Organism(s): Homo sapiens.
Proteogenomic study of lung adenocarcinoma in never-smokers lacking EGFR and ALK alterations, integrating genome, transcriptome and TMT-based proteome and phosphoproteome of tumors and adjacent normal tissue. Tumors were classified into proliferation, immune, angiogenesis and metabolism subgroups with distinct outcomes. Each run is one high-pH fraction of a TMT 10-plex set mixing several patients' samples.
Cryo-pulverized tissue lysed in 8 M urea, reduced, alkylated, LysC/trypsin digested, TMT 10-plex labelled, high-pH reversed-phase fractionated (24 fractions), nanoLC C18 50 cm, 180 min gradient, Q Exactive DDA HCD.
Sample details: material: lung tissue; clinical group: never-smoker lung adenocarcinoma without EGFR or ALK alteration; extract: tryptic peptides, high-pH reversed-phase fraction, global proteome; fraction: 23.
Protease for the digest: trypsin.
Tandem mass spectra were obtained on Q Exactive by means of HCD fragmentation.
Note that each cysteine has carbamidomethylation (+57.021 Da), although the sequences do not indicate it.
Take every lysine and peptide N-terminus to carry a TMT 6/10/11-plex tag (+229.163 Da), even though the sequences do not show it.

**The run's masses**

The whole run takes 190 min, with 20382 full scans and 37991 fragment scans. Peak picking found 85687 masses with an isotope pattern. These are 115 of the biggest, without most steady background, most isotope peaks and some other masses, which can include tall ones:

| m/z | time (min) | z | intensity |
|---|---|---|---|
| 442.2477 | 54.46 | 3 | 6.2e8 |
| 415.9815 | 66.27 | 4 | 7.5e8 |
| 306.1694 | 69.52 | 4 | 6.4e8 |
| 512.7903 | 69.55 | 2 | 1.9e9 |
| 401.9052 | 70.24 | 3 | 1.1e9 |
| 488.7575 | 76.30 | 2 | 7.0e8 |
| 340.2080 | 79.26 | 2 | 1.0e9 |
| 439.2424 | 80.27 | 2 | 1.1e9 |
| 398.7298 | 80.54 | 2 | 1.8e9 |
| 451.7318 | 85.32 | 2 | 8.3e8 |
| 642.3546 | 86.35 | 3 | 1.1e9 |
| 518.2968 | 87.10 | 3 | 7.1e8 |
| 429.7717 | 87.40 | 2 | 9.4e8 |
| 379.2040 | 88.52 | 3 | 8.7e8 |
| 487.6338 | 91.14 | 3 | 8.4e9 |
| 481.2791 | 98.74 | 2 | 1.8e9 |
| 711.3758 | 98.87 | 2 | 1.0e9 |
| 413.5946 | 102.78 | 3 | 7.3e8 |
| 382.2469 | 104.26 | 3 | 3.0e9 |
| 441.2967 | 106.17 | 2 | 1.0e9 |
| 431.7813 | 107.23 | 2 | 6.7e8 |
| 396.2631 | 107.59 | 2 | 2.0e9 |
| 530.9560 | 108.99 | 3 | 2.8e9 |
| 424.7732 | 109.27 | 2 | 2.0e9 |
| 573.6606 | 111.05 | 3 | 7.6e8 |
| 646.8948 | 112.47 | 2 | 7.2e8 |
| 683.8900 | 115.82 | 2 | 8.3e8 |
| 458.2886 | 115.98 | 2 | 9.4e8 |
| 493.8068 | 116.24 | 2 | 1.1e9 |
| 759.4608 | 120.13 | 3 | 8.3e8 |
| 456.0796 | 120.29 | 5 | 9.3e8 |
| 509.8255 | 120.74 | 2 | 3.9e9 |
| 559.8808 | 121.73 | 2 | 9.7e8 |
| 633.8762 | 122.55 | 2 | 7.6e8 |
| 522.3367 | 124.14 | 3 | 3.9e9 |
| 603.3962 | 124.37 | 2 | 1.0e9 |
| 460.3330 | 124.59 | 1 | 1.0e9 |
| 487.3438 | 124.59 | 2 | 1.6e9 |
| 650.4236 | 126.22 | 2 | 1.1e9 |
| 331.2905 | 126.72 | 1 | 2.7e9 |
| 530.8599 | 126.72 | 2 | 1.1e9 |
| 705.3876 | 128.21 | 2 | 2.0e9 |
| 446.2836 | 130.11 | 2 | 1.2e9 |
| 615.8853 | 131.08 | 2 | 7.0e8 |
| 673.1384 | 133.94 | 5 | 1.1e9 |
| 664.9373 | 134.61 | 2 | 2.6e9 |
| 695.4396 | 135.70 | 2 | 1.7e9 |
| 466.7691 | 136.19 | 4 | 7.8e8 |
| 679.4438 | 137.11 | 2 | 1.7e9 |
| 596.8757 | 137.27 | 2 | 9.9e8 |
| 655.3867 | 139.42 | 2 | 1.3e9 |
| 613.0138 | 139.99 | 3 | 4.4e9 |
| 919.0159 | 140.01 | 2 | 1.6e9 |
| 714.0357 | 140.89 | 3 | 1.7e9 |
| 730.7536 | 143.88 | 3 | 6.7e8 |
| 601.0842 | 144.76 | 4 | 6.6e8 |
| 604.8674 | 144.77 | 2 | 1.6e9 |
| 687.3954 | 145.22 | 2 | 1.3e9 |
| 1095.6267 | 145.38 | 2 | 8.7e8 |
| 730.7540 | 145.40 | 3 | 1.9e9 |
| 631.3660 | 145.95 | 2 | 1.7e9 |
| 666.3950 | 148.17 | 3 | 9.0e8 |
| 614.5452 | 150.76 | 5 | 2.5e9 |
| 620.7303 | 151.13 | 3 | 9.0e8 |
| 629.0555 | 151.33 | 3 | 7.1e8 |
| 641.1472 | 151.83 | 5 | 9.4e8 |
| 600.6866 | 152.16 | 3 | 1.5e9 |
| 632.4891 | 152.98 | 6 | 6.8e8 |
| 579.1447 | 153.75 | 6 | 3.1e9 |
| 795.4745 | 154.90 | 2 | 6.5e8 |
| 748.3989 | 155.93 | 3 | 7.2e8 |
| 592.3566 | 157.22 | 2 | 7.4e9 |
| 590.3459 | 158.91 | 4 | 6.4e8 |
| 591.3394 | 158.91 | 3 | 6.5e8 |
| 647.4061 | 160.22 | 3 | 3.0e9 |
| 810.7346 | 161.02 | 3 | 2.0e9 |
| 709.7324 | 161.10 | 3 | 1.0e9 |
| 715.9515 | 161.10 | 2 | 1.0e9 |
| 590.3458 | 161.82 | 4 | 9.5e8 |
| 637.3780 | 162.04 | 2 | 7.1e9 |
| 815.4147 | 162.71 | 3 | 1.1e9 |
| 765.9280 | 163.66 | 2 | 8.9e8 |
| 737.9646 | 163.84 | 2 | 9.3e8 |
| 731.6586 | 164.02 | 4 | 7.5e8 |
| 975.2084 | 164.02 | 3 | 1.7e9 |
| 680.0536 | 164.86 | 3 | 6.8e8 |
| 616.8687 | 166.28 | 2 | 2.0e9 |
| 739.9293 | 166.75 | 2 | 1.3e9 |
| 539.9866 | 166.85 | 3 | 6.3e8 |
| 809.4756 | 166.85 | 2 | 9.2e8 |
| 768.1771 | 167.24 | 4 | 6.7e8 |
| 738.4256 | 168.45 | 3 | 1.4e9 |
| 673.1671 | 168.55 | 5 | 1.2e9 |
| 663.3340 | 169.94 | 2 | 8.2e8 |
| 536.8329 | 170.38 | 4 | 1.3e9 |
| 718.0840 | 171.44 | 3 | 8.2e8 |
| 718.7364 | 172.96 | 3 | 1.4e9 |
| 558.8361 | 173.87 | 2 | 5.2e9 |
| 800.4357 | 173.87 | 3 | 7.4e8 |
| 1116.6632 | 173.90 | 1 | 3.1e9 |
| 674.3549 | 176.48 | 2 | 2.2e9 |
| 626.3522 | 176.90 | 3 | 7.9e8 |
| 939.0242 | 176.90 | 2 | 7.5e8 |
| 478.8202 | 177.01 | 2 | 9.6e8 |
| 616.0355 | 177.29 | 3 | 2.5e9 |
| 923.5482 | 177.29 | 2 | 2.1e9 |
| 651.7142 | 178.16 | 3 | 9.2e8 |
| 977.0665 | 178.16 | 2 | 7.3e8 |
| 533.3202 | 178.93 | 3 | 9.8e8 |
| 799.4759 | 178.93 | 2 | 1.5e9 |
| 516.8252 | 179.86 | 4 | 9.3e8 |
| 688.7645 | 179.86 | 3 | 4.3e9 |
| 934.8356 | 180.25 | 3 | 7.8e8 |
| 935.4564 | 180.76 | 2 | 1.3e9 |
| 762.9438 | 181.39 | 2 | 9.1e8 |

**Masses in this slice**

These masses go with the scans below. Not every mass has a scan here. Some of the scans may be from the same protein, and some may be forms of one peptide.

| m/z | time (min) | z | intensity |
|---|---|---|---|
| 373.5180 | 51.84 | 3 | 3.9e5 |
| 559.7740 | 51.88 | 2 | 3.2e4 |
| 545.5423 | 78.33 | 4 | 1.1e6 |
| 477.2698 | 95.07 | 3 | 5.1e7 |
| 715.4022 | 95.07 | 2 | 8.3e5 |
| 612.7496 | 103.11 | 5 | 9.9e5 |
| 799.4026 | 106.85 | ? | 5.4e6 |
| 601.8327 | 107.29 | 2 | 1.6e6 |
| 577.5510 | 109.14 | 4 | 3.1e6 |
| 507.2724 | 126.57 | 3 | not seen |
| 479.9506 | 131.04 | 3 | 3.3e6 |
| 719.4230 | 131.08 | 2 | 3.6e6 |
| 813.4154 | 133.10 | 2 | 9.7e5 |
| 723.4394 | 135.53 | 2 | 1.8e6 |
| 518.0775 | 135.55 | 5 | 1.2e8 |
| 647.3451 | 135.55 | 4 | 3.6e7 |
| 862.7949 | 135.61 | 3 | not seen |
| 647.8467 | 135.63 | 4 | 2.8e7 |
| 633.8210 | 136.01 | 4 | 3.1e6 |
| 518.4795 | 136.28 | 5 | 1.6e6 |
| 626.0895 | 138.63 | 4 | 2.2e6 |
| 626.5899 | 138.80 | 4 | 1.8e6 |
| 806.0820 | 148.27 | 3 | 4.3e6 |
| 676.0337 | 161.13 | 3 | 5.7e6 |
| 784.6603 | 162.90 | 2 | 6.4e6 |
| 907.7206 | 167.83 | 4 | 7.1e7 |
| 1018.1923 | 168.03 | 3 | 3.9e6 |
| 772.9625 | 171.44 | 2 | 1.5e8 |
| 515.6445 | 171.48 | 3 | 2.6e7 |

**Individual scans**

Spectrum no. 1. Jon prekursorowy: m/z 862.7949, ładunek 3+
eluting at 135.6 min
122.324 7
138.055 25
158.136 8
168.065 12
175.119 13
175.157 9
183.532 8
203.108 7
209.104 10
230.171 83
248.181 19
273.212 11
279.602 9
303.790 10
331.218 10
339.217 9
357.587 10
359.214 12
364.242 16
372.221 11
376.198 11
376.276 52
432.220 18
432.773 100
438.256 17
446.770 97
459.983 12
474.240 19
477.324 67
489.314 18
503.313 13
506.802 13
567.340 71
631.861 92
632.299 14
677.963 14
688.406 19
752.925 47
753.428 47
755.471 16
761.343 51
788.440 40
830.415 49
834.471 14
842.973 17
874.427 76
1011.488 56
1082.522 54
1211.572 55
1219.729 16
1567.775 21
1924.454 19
Ranking:
  RLQQHIQELEAHLEAEEGAR	99%
From: Myosin-14 (MYH14, Q7Z406)
Fragment assignments: 175.119 = y1; 209.104 = internal AH; 230.171 = intact tag; 432.220 = y4; 438.256 = b5-17^2; 446.770 = b5^2; 503.313 = b6^2; 567.340 = b7^2; 631.861 = b8^2; 632.299 = y6; 688.406 = b9^2; 752.925 = b10^2; 753.428 = b10^2 isotope; 755.471 = b4; 761.343 = y7; 788.440 = b11^2; 874.427 = y8; 1011.488 = y9; 1082.522 = y10; 1211.572 = y11

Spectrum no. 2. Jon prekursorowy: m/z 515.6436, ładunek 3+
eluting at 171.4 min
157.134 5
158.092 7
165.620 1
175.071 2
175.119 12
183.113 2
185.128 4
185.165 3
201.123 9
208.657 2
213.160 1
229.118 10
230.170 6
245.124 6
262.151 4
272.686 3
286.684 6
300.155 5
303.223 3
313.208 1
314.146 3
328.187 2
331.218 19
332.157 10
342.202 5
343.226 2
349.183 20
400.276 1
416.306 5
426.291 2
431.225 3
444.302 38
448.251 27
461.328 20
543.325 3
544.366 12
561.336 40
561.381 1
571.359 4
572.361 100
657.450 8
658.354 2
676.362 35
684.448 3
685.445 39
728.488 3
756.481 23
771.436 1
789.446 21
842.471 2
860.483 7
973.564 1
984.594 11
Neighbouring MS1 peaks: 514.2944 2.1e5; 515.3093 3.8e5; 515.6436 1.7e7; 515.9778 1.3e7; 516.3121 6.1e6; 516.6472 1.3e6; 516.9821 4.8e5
Ranking:
  TLQLALDLVSSR	99%
From: Coatomer subunit beta (COPB1, P53618)
Fragment assignments: 157.134 = internal LA-28; 158.092 = y1-17; 175.071 = internal SS; 175.119 = y1; 185.128 = internal LA; 185.165 = internal LV-28; 201.123 = internal LD-28; 213.160 = internal LV; 229.118 = internal LD; 230.170 = intact tag; 245.124 = y2-17; 262.151 = y2; 300.155 = internal ALD; 303.223 = a1; 328.187 = internal DLV; 331.218 = b1; 332.157 = y3-17; 342.202 = internal LDL; 349.183 = y3; 416.306 = a2; 426.291 = b2-18; 431.225 = y4-17; 444.302 = b2; 448.251 = y4; 543.325 = y5-18; 544.366 = a3; 561.336 = y5; 572.361 = b3; 657.450 = a4; 658.354 = y6-18; 676.362 = y6; 685.445 = b4; 728.488 = a5; 756.481 = b5; 771.436 = y7-18; 789.446 = y7; 842.471 = y8-18; 860.483 = y8; 973.564 = y9; 984.594 = b7

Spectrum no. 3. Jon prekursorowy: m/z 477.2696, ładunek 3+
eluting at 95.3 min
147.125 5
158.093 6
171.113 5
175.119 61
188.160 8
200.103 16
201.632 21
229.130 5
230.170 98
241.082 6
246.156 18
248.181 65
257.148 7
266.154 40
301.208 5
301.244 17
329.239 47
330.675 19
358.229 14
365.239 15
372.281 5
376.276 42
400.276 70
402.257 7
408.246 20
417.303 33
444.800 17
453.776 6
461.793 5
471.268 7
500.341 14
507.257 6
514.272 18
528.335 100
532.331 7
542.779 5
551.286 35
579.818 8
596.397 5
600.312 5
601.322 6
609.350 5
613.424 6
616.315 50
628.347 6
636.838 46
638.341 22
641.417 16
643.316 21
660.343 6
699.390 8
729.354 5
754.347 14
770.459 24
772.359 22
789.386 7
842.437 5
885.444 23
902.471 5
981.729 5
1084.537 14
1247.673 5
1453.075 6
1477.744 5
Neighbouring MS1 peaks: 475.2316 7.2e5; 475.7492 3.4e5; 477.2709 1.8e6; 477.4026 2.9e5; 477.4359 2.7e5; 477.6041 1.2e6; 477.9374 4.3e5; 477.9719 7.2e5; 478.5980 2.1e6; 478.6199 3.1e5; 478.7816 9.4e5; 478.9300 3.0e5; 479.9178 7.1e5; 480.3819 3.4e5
Ranking:
  VAQLEEERAR	99%
From: Myosin-14 (MYH14, Q7Z406)
Fragment assignments: 158.093 = y1-17; 175.119 = y1; 200.103 = internal AQ; 201.632 = y3^2; 229.130 = y2-17; 230.170 = intact tag; 246.156 = y2; 257.148 = y4-18^2; 266.154 = y4^2; 301.244 = a1; 329.239 = b1; 330.675 = y5^2; 372.281 = a2; 400.276 = b2; 402.257 = y3; 471.268 = parent-18^3; 500.341 = a3; 507.257 = y8-17^2; 514.272 = y4-17; 528.335 = b3; 542.779 = y9-17^2; 551.286 = y9^2; 613.424 = a4; 628.347 = b9^2; 641.417 = b4; 643.316 = y5-17; 660.343 = y5; 770.459 = b5; 772.359 = y6-17; 789.386 = y6; 885.444 = y7-17; 902.471 = y7; 1084.537 = y9-17

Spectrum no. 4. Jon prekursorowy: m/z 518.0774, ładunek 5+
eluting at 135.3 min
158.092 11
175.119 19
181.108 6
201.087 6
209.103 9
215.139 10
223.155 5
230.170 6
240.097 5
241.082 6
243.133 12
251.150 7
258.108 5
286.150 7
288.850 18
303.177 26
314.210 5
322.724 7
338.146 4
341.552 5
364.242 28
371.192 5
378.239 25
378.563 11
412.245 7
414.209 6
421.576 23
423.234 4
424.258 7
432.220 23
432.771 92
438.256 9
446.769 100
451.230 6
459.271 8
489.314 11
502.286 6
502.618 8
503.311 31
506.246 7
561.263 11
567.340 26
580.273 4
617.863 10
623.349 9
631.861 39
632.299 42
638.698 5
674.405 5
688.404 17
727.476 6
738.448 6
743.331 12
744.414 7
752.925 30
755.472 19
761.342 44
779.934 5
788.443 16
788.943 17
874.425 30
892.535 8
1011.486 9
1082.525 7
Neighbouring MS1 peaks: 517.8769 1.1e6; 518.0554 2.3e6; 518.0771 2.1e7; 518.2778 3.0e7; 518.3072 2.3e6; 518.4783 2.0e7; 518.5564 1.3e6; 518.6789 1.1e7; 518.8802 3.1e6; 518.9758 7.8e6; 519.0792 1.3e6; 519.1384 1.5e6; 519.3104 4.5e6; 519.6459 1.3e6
Same neutral mass as scan 1, at another charge and at about the same time. The peaks in common include that scan's b11^2, y1, y4, y6, y7, y8, y9 and y10.
Ranking:
  RLQQHIQELEAHLEAEEGAR	99%
From: Myosin-14 (MYH14, Q7Z406)
Fragment assignments: 158.092 = y1-17; 175.119 = y1; 181.108 = internal AH-28; 201.087 = internal EA; 209.103 = internal AH; 215.139 = internal EL-28; 223.155 = internal HI-28; 230.170 = intact tag; 240.097 = internal QE-18; 243.133 = internal EL; 251.150 = internal HI; 258.108 = internal QE; 286.150 = y3-17; 303.177 = y3; 314.210 = b3^2; 338.146 = internal EAH; 371.192 = internal IQE; 378.239 = b4^2; 378.563 = b7^3; 414.209 = y4-18; 421.576 = b8^3; 432.220 = y4; 438.256 = b5-17^2; 446.769 = b5^2; 451.230 = internal LEAH; 459.271 = b9^3; 502.286 = b10^3; 502.618 = b10^3 isotope; 503.311 = b6^2; 506.246 = y9^2; 561.263 = y5; 567.340 = b7^2; 623.349 = b8-17^2; 631.861 = b8^2; 632.299 = y6; 688.404 = b9^2; 727.476 = a4; 738.448 = b4-17; 743.331 = y7-18; 744.414 = b10-17^2; 752.925 = b10^2; 755.472 = b4; 761.342 = y7; 779.934 = b11-17^2; 788.443 = b11^2; 788.943 = b11^2 isotope; 874.425 = y8; 892.535 = b5; 1011.486 = y9; 1082.525 = y10

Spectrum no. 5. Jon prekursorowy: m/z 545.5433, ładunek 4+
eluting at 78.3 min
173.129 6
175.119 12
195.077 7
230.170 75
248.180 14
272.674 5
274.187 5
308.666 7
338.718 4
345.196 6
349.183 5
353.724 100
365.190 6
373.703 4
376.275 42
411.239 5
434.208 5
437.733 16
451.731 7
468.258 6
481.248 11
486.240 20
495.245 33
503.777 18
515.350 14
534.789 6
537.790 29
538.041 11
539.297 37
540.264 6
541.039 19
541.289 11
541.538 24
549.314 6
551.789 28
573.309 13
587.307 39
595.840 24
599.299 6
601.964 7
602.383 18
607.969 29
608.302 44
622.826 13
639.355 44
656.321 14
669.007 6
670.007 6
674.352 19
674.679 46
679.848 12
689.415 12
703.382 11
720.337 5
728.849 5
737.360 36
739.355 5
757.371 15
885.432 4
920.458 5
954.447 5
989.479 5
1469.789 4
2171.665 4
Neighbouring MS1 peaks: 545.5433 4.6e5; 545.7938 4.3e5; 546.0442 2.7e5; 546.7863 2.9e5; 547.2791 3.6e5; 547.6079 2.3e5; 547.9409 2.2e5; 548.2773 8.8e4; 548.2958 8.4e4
Ranking:
  DRDGTQSLAANDSSRK	99%
From: Protein DOP1B (DOP1B, Q9Y3R5)
Fragment assignments: 230.170 = intact tag; 308.666 = b3^2; 345.196 = b1; 353.724 = y4^2; 376.275 = y1; 411.239 = y5^2; 451.731 = b6^2; 468.258 = y6^2; 486.240 = b7-18^2; 495.245 = b7^2; 503.777 = y7^2; 515.350 = y2-17; 539.297 = y8^2; 541.039 = parent-18^4; 541.289 = parent-17^4; 541.538 = parent-17^4 isotope; 551.789 = b8^2; 587.307 = b9^2; 595.840 = y9^2; 599.299 = b3-17; 601.964 = b15^3; 602.383 = y3-17; 622.826 = b10^2; 639.355 = y10^2; 656.321 = b4-17; 679.848 = b11^2; 689.415 = y4-17; 703.382 = y11^2; 728.849 = b12-17^2; 737.360 = b12^2; 757.371 = b5-17; 885.432 = b6-17; 989.479 = b7

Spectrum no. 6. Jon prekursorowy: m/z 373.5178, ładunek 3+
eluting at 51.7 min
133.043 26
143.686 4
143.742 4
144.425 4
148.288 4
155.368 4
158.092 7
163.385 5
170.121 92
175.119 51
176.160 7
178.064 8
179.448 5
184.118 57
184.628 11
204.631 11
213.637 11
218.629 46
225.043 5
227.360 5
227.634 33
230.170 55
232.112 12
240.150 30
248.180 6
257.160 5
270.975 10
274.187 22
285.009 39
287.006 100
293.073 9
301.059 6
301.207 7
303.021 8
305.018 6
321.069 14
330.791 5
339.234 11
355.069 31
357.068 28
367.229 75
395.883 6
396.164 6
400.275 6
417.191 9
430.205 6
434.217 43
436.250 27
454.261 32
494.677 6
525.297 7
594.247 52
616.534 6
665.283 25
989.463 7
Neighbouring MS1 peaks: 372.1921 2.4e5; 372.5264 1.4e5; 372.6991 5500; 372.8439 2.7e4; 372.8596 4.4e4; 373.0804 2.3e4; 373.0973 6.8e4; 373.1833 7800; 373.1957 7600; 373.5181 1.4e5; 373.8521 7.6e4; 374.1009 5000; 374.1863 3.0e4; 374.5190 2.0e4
Ranking:
  HSACCVR	99%
From: Inactive rhomboid protein 1 (RHBDF1, Q96CC6)
Fragment assignments: 133.043 = Imm-C(cam); 158.092 = y1-17; 175.119 = y1; 184.118 = b1^2; 218.629 = b2-18^2; 227.634 = b2^2; 230.170 = intact tag; 257.160 = y2-17; 274.187 = y2; 293.073 = internal CC-28; 321.069 = internal CC; 339.234 = a1; 367.229 = b1; 417.191 = y3-17; 434.217 = y3; 436.250 = b2-18; 454.261 = b2; 525.297 = b3; 594.247 = y4; 665.283 = y5

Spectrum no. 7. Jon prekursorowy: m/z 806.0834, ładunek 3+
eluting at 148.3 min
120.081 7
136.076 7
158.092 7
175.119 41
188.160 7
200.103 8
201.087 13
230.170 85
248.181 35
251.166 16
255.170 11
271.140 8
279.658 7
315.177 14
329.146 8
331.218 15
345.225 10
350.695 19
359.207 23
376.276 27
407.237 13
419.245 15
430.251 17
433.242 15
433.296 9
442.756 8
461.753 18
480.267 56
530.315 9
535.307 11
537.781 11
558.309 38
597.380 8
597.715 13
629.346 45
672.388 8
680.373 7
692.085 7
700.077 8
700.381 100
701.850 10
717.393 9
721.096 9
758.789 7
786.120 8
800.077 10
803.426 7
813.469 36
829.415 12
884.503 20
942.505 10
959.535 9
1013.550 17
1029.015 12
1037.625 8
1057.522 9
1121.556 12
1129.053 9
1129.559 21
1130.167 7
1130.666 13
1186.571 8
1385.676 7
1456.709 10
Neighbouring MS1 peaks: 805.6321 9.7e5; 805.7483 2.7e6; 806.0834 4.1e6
Ranking:
  EAQAALAEAQEDLESERVAR via the M+1 peak	99%
From: Myosin-14 (MYH14, Q7Z406)
Fragment assignments: 158.092 = y1-17; 175.119 = y1; 200.103 = internal AQ; 201.087 = internal AE; 230.170 = intact tag; 251.166 = y4^2; 271.140 = internal AQA; 329.146 = internal EAQ; 331.218 = a1; 345.225 = y3; 430.251 = b2; 480.267 = y8^2; 530.315 = a3; 537.781 = y9^2; 558.309 = b3; 629.346 = b4; 672.388 = a5; 700.381 = b5; 701.850 = y12^2; 800.077 = parent-17^3; 813.469 = b6; 829.415 = y7-17; 884.503 = b7; 942.505 = y8-17; 959.535 = y8; 1013.550 = b8; 1029.015 = y19^2; 1057.522 = y9-17; 1186.571 = y10-17; 1385.676 = y12-17; 1456.709 = b12

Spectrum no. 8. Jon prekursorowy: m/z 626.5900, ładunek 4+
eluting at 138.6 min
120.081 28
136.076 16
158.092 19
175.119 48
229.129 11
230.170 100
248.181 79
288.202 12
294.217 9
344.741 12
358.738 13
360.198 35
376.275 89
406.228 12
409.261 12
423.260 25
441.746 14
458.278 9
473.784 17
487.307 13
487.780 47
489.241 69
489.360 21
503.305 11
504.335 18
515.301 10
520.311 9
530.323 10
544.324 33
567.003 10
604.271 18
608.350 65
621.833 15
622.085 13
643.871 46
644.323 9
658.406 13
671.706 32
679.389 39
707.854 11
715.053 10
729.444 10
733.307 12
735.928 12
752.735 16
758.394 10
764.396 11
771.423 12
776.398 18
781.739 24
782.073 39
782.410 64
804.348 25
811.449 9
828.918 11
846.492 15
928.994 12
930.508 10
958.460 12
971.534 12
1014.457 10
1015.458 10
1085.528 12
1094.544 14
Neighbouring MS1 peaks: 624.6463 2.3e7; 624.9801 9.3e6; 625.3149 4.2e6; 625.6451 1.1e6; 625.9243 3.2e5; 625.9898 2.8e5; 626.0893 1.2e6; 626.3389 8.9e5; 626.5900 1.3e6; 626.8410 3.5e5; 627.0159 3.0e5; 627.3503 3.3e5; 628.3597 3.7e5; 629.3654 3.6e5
Ranking:
  KEEELQAALARAEDEGGAR via the M+2 peak	99%
From: Myosin-14 (MYH14, Q7Z406)
Fragment assignments: 158.092 = y1-17; 175.119 = y1; 229.129 = y2-17; 230.170 = intact tag; 294.217 = b1^2; 358.738 = b2^2; 360.198 = y4; 423.260 = b3^2; 487.780 = b4^2; 489.241 = y5; 544.324 = b5^2; 604.271 = y6; 608.350 = b6^2; 621.833 = parent-17^4; 622.085 = parent-17^4 isotope; 643.871 = b7^2; 671.706 = b14^3; 679.389 = b8^2; 707.854 = y14^2; 733.307 = y7; 735.928 = b9^2; 752.735 = b17^3; 764.396 = y15^2; 804.348 = y8; 828.918 = y16^2; 1014.457 = y10-17; 1015.458 = y10-17 isotope

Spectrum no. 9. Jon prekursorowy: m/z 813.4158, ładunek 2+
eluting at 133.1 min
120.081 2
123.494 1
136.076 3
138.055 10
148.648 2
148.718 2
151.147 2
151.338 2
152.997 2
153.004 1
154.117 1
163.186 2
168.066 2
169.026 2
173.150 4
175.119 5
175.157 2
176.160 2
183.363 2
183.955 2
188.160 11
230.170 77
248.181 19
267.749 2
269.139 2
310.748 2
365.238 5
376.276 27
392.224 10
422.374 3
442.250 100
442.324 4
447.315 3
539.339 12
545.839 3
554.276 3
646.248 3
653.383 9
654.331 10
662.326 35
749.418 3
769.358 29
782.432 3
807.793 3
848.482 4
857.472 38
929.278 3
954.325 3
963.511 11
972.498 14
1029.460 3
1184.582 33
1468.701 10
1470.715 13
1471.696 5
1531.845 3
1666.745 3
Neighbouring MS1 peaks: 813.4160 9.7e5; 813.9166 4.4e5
Ranking:
  PDPDDGFNYK	99%
From: Calumenin (CALU, O43852)
Fragment assignments: 120.081 = Imm-F; 136.076 = Imm-Y; 230.170 = intact tag; 376.276 = y1; 442.250 = b2; 539.339 = y2; 646.248 = internal PDDGFN; 653.383 = y3; 654.331 = b4; 769.358 = b5; 857.472 = y5; 972.498 = y6; 1184.582 = y8

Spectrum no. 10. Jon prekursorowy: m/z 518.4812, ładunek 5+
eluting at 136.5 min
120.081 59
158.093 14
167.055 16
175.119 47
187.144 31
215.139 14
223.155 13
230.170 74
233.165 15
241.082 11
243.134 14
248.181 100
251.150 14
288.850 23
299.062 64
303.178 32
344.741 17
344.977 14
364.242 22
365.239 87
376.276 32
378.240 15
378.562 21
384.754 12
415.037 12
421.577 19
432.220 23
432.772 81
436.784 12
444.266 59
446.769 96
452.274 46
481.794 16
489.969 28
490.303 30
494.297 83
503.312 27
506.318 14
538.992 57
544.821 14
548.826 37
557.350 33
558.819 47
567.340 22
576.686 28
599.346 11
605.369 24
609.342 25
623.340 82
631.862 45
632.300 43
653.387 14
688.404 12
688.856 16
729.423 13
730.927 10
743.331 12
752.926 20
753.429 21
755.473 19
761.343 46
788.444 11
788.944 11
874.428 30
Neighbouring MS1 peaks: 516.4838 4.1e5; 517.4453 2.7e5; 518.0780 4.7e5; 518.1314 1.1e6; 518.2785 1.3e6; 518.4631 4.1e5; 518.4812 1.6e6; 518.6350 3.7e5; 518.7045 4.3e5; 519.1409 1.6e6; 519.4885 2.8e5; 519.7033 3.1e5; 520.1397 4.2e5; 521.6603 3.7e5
Ranking:
  RLQQHIQELEAHLEAEEGAR via the M+2 peak	99%
From: Myosin-14 (MYH14, Q7Z406)
Fragment assignments: 158.093 = y1-17; 175.119 = y1; 230.170 = intact tag; 303.178 = y3; 378.240 = b4^2; 378.562 = b7^3; 421.577 = b8^3; 432.220 = y4; 446.769 = b5^2; 503.312 = b6^2; 567.340 = b7^2; 609.342 = b13^3; 631.862 = b8^2; 632.300 = y6; 688.404 = b9^2; 743.331 = y7-18; 752.926 = b10^2; 753.429 = b10^2 isotope; 755.473 = b4; 761.343 = y7; 788.444 = b11^2; 788.944 = b11^2 isotope; 874.428 = y8

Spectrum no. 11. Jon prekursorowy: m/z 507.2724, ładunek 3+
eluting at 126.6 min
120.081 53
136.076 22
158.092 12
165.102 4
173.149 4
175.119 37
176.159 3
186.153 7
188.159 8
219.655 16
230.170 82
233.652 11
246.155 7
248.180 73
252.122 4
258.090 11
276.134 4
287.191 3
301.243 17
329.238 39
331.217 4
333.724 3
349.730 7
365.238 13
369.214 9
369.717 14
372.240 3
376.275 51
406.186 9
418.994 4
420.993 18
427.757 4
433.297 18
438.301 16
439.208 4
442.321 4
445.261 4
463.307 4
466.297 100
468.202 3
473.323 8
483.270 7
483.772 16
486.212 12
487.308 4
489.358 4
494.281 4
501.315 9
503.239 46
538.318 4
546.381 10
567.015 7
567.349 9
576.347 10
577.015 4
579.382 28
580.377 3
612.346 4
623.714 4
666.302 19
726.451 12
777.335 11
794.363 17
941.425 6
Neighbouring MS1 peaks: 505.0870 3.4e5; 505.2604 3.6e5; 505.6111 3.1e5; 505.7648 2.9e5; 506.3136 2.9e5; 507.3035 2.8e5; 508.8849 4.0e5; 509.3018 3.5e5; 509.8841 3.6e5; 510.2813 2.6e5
Ranking:
  VHLFQYPCAR	99%
From: Echinoderm microtubule-associated protein-like 3 (EML3, Q32P44)
Fragment assignments: 120.081 = Imm-F; 136.076 = Imm-Y; 158.092 = y1-17; 175.119 = y1; 230.170 = intact tag; 233.652 = b2^2; 246.155 = y2; 252.122 = y4^2; 258.090 = internal PC; 276.134 = internal FQ; 301.243 = a1; 329.238 = b1; 406.186 = y3; 427.757 = b5^2; 438.301 = a2; 466.297 = b2; 486.212 = y4-17; 503.239 = y4; 579.382 = b3; 666.302 = y5; 726.451 = b4; 777.335 = y6-17; 794.363 = y6; 941.425 = y7

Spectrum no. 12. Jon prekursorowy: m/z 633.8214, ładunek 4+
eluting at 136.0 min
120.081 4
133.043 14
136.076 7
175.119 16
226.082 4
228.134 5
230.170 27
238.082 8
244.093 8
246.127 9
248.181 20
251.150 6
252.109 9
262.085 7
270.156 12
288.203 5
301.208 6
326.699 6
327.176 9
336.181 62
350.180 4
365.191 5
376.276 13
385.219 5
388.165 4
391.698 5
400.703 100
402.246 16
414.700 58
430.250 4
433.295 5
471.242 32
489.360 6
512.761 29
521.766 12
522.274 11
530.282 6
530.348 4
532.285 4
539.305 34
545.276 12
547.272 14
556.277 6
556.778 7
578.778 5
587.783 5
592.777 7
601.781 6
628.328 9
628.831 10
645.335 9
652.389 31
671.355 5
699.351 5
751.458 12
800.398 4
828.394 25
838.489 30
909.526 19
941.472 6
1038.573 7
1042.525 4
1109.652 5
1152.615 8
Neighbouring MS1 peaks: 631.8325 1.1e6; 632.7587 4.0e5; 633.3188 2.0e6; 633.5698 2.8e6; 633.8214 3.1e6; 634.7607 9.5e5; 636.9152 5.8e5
Ranking:
  AEDM[+15.9949]AELTCLNEASVLHNLR via the M+1 peak	90%
From: Myosin-14 (MYH14, Q7Z406)
Fragment assignments: 133.043 = Imm-C(cam); 175.119 = y1; 230.170 = intact tag; 270.156 = y4^2; 288.203 = y2; 301.208 = b1; 326.699 = y5^2; 365.191 = internal LHN; 385.219 = y3-17; 388.165 = internal CLN; 402.246 = y3; 430.250 = b2; 522.274 = y4-17; 539.305 = y4; 545.276 = b3; 652.389 = y5; 699.351 = b5-64; 751.458 = y6; 828.394 = b6-64; 838.489 = y7; 909.526 = y8; 941.472 = b7-64; 1038.573 = y9; 1042.525 = b8-64; 1152.615 = y10

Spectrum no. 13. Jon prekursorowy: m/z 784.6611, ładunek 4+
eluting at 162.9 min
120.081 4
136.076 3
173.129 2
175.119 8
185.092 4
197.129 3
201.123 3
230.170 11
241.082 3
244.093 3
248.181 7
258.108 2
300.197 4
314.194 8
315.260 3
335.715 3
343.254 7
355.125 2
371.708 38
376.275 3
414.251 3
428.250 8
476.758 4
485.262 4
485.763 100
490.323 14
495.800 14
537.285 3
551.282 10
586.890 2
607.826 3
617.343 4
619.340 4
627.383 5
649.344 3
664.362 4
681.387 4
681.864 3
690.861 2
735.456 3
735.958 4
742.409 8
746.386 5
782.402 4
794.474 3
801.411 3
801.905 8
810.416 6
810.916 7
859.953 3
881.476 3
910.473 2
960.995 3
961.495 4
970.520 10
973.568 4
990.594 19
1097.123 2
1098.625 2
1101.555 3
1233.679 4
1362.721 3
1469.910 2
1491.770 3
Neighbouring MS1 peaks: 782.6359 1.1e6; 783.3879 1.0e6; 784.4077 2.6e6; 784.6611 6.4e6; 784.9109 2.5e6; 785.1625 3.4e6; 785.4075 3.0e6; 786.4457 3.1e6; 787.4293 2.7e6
Ranking:
  IFHDLDMLTTVQEENEPVIYNRAR via the M+3 peak	85%
From: Serine beta-lactamase-like protein LACTB, mitochondrial (LACTB, P83111)
Fragment assignments: 120.081 = Imm-F; 136.076 = Imm-Y; 173.129 = internal TV-28; 175.119 = y1; 197.129 = internal PV; 201.123 = internal TV; 230.170 = intact tag; 244.093 = internal EN; 258.108 = internal QE; 314.194 = b3^2; 315.260 = a1; 343.254 = b1; 371.708 = b4^2; 428.250 = b5^2; 476.758 = b6-18^2; 485.763 = b6^2; 490.323 = b2; 551.282 = b7^2; 607.826 = b8^2; 627.383 = b3; 649.344 = b9-18^2; 742.409 = b4; 970.520 = b6; 1101.555 = b7

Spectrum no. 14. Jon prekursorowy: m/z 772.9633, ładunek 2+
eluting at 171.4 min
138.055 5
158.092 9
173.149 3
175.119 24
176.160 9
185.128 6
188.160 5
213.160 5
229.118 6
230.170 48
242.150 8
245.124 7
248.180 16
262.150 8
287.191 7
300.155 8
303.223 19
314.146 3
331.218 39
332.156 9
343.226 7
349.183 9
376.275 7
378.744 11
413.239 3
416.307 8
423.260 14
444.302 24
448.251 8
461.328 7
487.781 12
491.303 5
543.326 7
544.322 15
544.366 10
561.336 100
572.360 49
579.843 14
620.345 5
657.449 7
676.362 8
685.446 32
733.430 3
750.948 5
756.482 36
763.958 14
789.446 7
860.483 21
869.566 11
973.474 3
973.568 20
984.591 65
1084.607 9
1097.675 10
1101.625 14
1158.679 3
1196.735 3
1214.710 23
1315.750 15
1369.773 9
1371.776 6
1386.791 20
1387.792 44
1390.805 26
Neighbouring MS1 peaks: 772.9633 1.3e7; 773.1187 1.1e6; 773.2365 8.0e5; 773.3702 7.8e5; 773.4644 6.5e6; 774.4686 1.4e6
The same neutral mass as scan 2, at another charge and at about the same time. Recurring here: that scan's y2, y3, y4, y5, y6, y7, y8 and y9.
Ranking:
  TLQLALDLVSSR	99%
From: Coatomer subunit beta (COPB1, P53618)
Fragment assignments: 158.092 = y1-17; 175.119 = y1; 185.128 = internal LA; 213.160 = internal LV; 229.118 = internal LD; 230.170 = intact tag; 242.150 = internal LQ; 245.124 = y2-17; 262.150 = y2; 300.155 = internal ALD; 303.223 = a1; 331.218 = b1; 332.156 = y3-17; 349.183 = y3; 413.239 = internal LALD; 416.307 = a2; 444.302 = b2; 448.251 = y4; 543.326 = y5-18; 544.366 = a3; 561.336 = y5; 572.360 = b3; 657.449 = a4; 676.362 = y6; 685.446 = b4; 756.482 = b5; 763.958 = parent-18^2; 789.446 = y7; 860.483 = y8; 869.566 = b6; 973.568 = y9; 984.591 = b7; 1084.607 = y10-17; 1097.675 = b8; 1101.625 = y10; 1196.735 = b9; 1214.710 = y11

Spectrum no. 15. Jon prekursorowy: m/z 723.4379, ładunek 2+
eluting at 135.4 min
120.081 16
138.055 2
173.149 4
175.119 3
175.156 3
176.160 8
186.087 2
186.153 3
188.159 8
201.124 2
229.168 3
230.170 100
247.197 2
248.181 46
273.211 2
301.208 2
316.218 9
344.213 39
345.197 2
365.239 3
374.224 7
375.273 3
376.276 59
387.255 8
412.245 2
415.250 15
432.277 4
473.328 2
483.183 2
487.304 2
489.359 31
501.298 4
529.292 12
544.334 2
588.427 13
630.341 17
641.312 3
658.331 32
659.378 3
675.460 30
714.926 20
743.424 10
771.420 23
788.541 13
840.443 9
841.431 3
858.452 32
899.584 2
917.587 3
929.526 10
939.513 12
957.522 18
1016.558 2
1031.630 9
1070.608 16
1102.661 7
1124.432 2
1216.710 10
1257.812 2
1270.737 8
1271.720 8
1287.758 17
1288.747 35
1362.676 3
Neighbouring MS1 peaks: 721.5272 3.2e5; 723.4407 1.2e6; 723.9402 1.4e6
Ranking:
  NANELSVLK	99%
From: Epidermal growth factor receptor kinase substrate 8-like protein 2 (EPS8L2, Q9H6S3)
Fragment assignments: 186.087 = internal AN; 201.124 = internal LS; 230.170 = intact tag; 316.218 = a1; 344.213 = b1; 376.276 = y1; 387.255 = a2; 415.250 = b2; 489.359 = y2; 501.298 = a3; 529.292 = b3; 588.427 = y3; 630.341 = a4; 641.312 = b4-17; 658.331 = b4; 675.460 = y4; 714.926 = parent-17^2; 743.424 = a5; 771.420 = b5; 788.541 = y5; 840.443 = b6-18; 841.431 = b6-17; 858.452 = b6; 899.584 = y6-18; 917.587 = y6; 929.526 = a7; 939.513 = b7-18; 957.522 = b7; 1031.630 = y7; 1070.608 = b8; 1102.661 = y8

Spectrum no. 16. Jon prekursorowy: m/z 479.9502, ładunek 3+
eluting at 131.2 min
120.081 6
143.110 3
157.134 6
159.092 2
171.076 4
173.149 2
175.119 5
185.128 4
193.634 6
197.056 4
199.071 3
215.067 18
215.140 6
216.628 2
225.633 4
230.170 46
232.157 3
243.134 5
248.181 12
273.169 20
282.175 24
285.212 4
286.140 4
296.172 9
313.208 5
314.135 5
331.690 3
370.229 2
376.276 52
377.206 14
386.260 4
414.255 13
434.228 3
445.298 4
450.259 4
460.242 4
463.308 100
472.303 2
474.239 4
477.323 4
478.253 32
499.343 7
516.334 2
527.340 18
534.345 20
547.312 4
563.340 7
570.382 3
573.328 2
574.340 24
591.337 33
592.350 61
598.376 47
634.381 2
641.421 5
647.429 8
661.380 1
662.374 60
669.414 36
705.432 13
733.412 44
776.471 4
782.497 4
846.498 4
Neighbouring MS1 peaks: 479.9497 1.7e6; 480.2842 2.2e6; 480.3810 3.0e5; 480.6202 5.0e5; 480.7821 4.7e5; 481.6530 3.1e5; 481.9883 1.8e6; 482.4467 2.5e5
Ranking:
  M[+15.9949]TIAALESK	99%
From: Myosin-14 (MYH14, Q7Z406)
Fragment assignments: 157.134 = internal IA-28; 185.128 = internal IA; 215.140 = internal TI; 230.170 = intact tag; 232.157 = y2^2; 243.134 = internal LE; 376.276 = y1; 377.206 = b1; 414.255 = b2-64; 445.298 = y2-18; 450.259 = a2; 460.242 = b2-18; 463.308 = y2; 478.253 = b2; 527.340 = b3-64; 563.340 = a3; 573.328 = b3-18; 574.340 = y3-18; 591.337 = b3; 592.350 = y3; 598.376 = b4-64; 634.381 = a4; 662.374 = b4; 669.414 = b5-64; 705.432 = y4; 733.412 = b5; 776.471 = y5; 782.497 = b6-64; 846.498 = b6

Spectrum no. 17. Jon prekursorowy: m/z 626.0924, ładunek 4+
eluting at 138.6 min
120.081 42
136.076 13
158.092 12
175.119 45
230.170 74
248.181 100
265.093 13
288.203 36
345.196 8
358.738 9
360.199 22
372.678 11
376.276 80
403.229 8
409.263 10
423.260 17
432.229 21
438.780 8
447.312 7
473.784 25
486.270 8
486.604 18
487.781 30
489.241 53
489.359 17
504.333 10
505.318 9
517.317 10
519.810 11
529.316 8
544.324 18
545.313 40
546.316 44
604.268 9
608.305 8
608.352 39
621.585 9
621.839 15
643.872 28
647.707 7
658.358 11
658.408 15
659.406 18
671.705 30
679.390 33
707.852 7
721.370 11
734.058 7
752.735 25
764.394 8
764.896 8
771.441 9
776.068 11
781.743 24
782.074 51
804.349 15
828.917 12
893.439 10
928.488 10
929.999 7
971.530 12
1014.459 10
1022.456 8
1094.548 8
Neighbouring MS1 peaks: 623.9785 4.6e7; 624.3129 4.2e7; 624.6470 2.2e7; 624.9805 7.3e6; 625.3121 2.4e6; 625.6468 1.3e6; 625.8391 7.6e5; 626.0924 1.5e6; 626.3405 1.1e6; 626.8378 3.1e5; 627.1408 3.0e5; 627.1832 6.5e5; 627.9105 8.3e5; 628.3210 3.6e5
Ranking:
  KEEELQAALARAEDEGGAR	99%
From: Myosin-14 (MYH14, Q7Z406)
Fragment assignments: 158.092 = y1-17; 175.119 = y1; 230.170 = intact tag; 358.738 = b2^2; 360.199 = y4; 423.260 = b3^2; 487.781 = b4^2; 489.241 = y5; 544.324 = b5^2; 604.268 = y6; 608.305 = y12^2; 608.352 = b6^2; 621.585 = parent-18^4; 621.839 = parent-18^4 isotope; 643.872 = b7^2; 671.705 = b14^3; 679.390 = b8^2; 707.852 = y14^2; 752.735 = b17^3; 764.394 = y15^2; 764.896 = y15^2 isotope; 804.349 = y8; 828.917 = y16^2; 893.439 = y17^2; 1014.459 = y10-17

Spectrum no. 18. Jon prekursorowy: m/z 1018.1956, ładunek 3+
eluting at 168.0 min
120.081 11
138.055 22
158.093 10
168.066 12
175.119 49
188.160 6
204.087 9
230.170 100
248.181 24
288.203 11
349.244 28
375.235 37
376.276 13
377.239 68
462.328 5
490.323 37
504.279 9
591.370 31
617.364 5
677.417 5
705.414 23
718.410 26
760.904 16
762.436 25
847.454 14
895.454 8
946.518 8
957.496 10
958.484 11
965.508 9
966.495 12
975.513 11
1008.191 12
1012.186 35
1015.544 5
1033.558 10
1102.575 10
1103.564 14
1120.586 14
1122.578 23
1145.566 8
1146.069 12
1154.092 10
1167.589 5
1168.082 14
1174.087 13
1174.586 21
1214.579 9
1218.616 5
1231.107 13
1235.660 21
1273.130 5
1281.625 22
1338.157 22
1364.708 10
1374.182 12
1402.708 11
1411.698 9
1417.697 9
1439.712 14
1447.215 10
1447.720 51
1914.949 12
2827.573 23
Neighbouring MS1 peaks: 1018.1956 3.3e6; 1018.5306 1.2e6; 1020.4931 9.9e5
Ranking:
  FLTNGPSSSPGQERELFQETLESLR via the M+1 peak	99%
From: Myosin-14 (MYH14, Q7Z406)
Fragment assignments: 120.081 = Imm-F; 158.093 = y1-17; 175.119 = y1; 230.170 = intact tag; 288.203 = y2; 349.244 = a1; 375.235 = y3; 377.239 = b1; 462.328 = a2; 490.323 = b2; 504.279 = y4; 591.370 = b3; 617.364 = y5; 677.417 = a4; 705.414 = b4; 718.410 = y6; 760.904 = y12^2; 762.436 = b5; 847.454 = y7; 946.518 = b7; 957.496 = y8-18; 958.484 = y8-17; 966.495 = y16^2; 975.513 = y8; 1012.186 = parent-17^3; 1015.544 = b8-18; 1033.558 = b8; 1102.575 = b9-18; 1103.564 = b9-17; 1120.586 = b9; 1122.578 = y9; 1145.566 = y20^2; 1146.069 = y20^2 isotope; 1167.589 = b19^2; 1168.082 = b19^2 isotope; 1174.087 = y21^2; 1174.586 = y21^2 isotope; 1231.107 = y22^2; 1235.660 = y10; 1281.625 = y23^2; 1338.157 = y24^2; 1364.708 = y11; 1374.182 = b23-17^2; 1402.708 = b12; 1914.949 = y16-17

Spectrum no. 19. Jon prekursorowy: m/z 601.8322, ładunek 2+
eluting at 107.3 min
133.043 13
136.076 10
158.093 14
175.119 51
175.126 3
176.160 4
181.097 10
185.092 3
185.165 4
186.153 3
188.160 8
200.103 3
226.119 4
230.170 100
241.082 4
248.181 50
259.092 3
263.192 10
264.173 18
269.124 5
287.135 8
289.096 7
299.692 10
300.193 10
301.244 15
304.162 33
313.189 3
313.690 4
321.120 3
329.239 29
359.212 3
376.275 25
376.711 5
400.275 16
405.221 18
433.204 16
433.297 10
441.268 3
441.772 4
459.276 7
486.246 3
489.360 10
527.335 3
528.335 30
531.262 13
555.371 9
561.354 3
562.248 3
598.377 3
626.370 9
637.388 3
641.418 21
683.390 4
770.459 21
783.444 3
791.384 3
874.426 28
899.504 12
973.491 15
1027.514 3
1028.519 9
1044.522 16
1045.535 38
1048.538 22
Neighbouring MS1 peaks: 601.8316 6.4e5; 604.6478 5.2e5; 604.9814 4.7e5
Against scan 3, the neutral mass is about 227.14 Da lighter. The peaks in common include scan 3's b1, b2, b3, b4, b5 and y1. Shifted by that mass: that scan's y5 to 433.204 (y3 here), y6 to 562.248 (y4 here).
Ranking:
  VAQLEEER	99%
From: Myosin-14 (MYH14, Q7Z406) (or a close relative)
Fragment assignments: 158.093 = y1-17; 175.119 = y1; 230.170 = intact tag; 287.135 = y2-17; 301.244 = a1; 304.162 = y2; 313.189 = internal AQL; 329.239 = b1; 400.275 = b2; 433.204 = y3; 528.335 = b3; 562.248 = y4; 641.418 = b4; 770.459 = b5; 874.426 = y7; 899.504 = b6

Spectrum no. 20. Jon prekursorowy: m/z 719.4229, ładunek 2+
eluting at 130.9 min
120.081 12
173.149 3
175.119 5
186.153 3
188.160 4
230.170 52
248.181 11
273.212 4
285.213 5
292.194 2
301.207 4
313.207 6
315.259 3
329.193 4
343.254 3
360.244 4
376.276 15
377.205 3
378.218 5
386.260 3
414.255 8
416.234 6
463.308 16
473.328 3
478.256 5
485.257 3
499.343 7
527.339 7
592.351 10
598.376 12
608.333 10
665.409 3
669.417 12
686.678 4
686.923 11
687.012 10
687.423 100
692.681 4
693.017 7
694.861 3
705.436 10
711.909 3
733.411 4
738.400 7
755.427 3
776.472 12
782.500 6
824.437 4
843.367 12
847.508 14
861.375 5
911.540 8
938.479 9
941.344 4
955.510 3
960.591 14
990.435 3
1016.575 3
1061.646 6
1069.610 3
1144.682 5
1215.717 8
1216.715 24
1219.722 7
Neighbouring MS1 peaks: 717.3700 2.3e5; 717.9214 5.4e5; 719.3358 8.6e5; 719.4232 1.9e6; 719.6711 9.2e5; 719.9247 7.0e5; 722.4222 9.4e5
Same neutral mass as scan 16, in a different charge state and at about the same time. Recurring here: scan 16's b1, b2, b5, y1, y2, y3, y4 and y5.
Ranking:
  M[+15.9949]TIAALESK	99%
From: Myosin-14 (MYH14, Q7Z406)
Fragment assignments: 230.170 = intact tag; 376.276 = y1; 377.205 = b1; 414.255 = b2-64; 463.308 = y2; 478.256 = b2; 527.339 = b3-64; 592.351 = y3; 598.376 = b4-64; 669.417 = b5-64; 687.423 = y4-18; 705.436 = y4; 733.411 = b5; 776.472 = y5; 782.500 = b6-64; 847.508 = y6; 911.540 = b7-64; 960.591 = y7; 1061.646 = y8

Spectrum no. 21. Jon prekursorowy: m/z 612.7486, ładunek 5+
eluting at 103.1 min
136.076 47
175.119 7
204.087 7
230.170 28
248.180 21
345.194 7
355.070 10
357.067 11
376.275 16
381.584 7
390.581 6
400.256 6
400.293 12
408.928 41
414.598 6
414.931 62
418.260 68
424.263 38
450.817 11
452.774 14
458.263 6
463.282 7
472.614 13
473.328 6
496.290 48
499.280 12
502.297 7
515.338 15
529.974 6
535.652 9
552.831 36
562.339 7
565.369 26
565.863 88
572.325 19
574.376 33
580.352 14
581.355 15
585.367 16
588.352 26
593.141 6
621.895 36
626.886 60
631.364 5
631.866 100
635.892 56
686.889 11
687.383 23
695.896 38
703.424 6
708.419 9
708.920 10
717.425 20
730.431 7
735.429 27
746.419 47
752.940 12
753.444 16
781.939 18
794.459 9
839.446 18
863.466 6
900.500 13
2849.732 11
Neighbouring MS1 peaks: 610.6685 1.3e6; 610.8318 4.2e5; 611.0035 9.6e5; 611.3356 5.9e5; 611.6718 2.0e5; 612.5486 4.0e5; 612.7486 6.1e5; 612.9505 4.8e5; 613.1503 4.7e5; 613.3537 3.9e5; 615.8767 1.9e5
Ranking:
  KLVTEM[+15.9949]GTYATQSALSSSRPTK	98%
From: Coatomer subunit beta (COPB1, P53618)
Fragment assignments: 136.076 = Imm-Y; 230.170 = intact tag; 376.275 = y1; 400.256 = y5-18^2; 400.293 = b3^2; 450.817 = b4^2; 452.774 = y6^2; 496.290 = y7^2; 515.338 = b5^2; 552.831 = y8^2; 574.376 = y3; 588.352 = y9^2; 631.866 = y10^2; 686.889 = y11-18^2; 687.383 = y11-17^2; 695.896 = y11^2; 746.419 = y12^2; 781.939 = y13^2; 863.466 = y14^2

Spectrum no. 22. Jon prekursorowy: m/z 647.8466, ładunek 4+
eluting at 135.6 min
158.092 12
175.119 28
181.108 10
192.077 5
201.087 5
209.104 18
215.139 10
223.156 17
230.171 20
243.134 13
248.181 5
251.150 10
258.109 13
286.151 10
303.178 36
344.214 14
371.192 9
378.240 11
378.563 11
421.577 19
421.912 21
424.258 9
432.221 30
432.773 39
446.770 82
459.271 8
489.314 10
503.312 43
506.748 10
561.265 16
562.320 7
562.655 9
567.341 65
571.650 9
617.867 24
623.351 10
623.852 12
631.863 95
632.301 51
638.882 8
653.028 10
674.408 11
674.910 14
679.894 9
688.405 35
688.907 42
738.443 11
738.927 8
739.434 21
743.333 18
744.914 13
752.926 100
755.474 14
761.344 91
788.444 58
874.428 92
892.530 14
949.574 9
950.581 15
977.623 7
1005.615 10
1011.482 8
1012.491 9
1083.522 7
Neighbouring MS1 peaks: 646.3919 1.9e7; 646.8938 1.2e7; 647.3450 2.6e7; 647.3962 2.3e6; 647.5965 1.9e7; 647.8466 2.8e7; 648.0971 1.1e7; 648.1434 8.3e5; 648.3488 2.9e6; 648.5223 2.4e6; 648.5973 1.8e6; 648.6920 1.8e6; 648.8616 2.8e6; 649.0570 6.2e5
Ranking:
  RLQQHIQELEAHLEAEEGAR via the M+2 peak	99%
From: Myosin-14 (MYH14, Q7Z406)
Fragment assignments: 158.092 = y1-17; 175.119 = y1; 181.108 = internal AH-28; 201.087 = internal EA; 209.104 = internal AH; 215.139 = internal EL-28; 223.156 = internal HI-28; 230.171 = intact tag; 243.134 = internal EL; 251.150 = internal HI; 258.109 = internal QE; 286.151 = y3-17; 303.178 = y3; 371.192 = internal IQE; 378.240 = b4^2; 378.563 = b7^3; 421.577 = b8^3; 421.912 = b8^3 isotope; 432.221 = y4; 446.770 = b5^2; 459.271 = b9^3; 503.312 = b6^2; 561.265 = y5; 567.341 = b7^2; 571.650 = b12^3; 623.351 = b8-17^2; 623.852 = b8-17^2 isotope; 631.863 = b8^2; 632.301 = y6; 679.894 = b9-17^2; 688.405 = b9^2; 688.907 = b9^2 isotope; 738.443 = b4-17; 743.333 = y7-18; 752.926 = b10^2; 755.474 = b4; 761.344 = y7; 788.444 = b11^2; 874.428 = y8; 892.530 = b5; 977.623 = a6; 1005.615 = b6; 1011.482 = y9; 1012.491 = y9 isotope

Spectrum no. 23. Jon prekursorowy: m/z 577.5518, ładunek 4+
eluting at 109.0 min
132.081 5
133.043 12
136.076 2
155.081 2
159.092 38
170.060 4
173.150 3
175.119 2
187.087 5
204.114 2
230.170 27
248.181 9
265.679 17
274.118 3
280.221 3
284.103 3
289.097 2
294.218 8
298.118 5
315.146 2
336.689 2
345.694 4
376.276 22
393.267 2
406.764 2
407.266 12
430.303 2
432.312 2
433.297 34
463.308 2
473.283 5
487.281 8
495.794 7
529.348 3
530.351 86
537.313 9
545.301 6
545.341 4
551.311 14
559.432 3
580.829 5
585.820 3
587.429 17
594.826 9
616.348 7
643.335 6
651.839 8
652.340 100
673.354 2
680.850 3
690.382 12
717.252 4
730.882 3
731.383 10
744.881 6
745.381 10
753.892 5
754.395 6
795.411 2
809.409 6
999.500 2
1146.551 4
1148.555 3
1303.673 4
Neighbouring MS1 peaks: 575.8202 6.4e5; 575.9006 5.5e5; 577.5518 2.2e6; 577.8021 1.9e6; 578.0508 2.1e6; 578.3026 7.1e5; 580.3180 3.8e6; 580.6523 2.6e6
Ranking:
  KPECQSDWQCPGK	99%
From: Antileukoproteinase (SLPI, P03973)
Fragment assignments: 133.043 = Imm-C(cam); 155.081 = internal PG; 159.092 = Imm-W; 230.170 = intact tag; 265.679 = y3^2; 289.097 = internal CQ; 294.218 = b1^2; 315.146 = internal WQ; 345.694 = y4^2; 376.276 = y1; 407.266 = b3^2; 433.297 = y2; 487.281 = b4^2; 530.351 = y3; 551.311 = b5^2; 559.432 = a1; 585.820 = b6-18^2; 587.429 = b1; 594.826 = b6^2; 643.335 = b7-18^2; 652.340 = b7^2; 673.354 = y4-17; 690.382 = y4; 717.252 = internal PECQSD; 745.381 = b8^2; 809.409 = b9^2; 1303.673 = b7

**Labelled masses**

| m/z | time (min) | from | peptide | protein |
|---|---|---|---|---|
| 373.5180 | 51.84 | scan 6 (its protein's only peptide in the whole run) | HSACCVR | RHBDF1 (rests on one peptide) |
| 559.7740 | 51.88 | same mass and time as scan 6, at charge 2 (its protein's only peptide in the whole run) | HSACCVR | RHBDF1 (rests on one peptide) |
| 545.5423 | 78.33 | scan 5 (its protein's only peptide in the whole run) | DRDGTQSLAANDSSRK | DOP1B (rests on one peptide) |
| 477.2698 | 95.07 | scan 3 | VAQLEEERAR | MYH14 |
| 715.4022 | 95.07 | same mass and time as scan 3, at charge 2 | VAQLEEERAR | MYH14 |
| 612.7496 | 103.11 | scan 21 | KLVTEM[+15.9949]GTYATQSALSSSRPTK | COPB1 |
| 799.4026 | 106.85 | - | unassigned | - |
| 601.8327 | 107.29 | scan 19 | VAQLEEER | MYH14 (or a close relative) |
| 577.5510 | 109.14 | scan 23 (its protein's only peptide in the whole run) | KPECQSDWQCPGK | SLPI (rests on one peptide) |
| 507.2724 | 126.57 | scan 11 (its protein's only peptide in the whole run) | VHLFQYPCAR | EML3 (rests on one peptide) |
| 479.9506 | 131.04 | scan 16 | M[+15.9949]TIAALESK | MYH14 |
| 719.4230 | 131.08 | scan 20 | M[+15.9949]TIAALESK | MYH14 |
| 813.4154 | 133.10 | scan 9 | PDPDDGFNYK | CALU |
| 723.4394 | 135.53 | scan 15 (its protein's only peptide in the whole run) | NANELSVLK | EPS8L2 (rests on one peptide) |
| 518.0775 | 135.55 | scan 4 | RLQQHIQELEAHLEAEEGAR | MYH14 |
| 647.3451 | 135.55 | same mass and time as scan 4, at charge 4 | RLQQHIQELEAHLEAEEGAR | MYH14 |
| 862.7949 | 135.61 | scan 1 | RLQQHIQELEAHLEAEEGAR | MYH14 |
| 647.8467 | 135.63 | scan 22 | RLQQHIQELEAHLEAEEGAR via the M+2 peak | MYH14 |
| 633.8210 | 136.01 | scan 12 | AEDM[+15.9949]AELTCLNEASVLHNLR via the M+1 peak | MYH14 |
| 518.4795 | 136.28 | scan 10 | RLQQHIQELEAHLEAEEGAR via the M+2 peak | MYH14 |
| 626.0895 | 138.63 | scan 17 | KEEELQAALARAEDEGGAR | MYH14 |
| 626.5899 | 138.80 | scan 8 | KEEELQAALARAEDEGGAR via the M+2 peak | MYH14 |
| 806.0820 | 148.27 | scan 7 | EAQAALAEAQEDLESERVAR via the M+1 peak | MYH14 |
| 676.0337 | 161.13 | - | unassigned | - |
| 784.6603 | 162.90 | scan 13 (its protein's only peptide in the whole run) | IFHDLDMLTTVQEENEPVIYNRAR via the M+3 peak | LACTB (rests on one peptide) |
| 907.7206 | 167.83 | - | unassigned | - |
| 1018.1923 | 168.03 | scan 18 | FLTNGPSSSPGQERELFQETLESLR via the M+1 peak | MYH14 |
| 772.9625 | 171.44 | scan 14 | TLQLALDLVSSR | COPB1 |
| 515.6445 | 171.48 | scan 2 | TLQLALDLVSSR | COPB1 |

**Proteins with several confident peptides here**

- Scans 1, 3, 4, 7, 8, 10, 12, 16, 17, 18, 19, 20 and 22: 8 peptides of Myosin-14 (MYH14, Q7Z406). These scans cover residues 107-126, 329-353, 899-908, 964-983, 1105-1123, 1132-1151 and 1831-1839 of its 1995 residues. 1 of the peptides could also come from a close relative.
- Scans 2, 14 and 21: 2 peptides of Coatomer subunit beta (COPB1, P53618). These scans cover residues 340-351 and 513-534 of its 953 residues.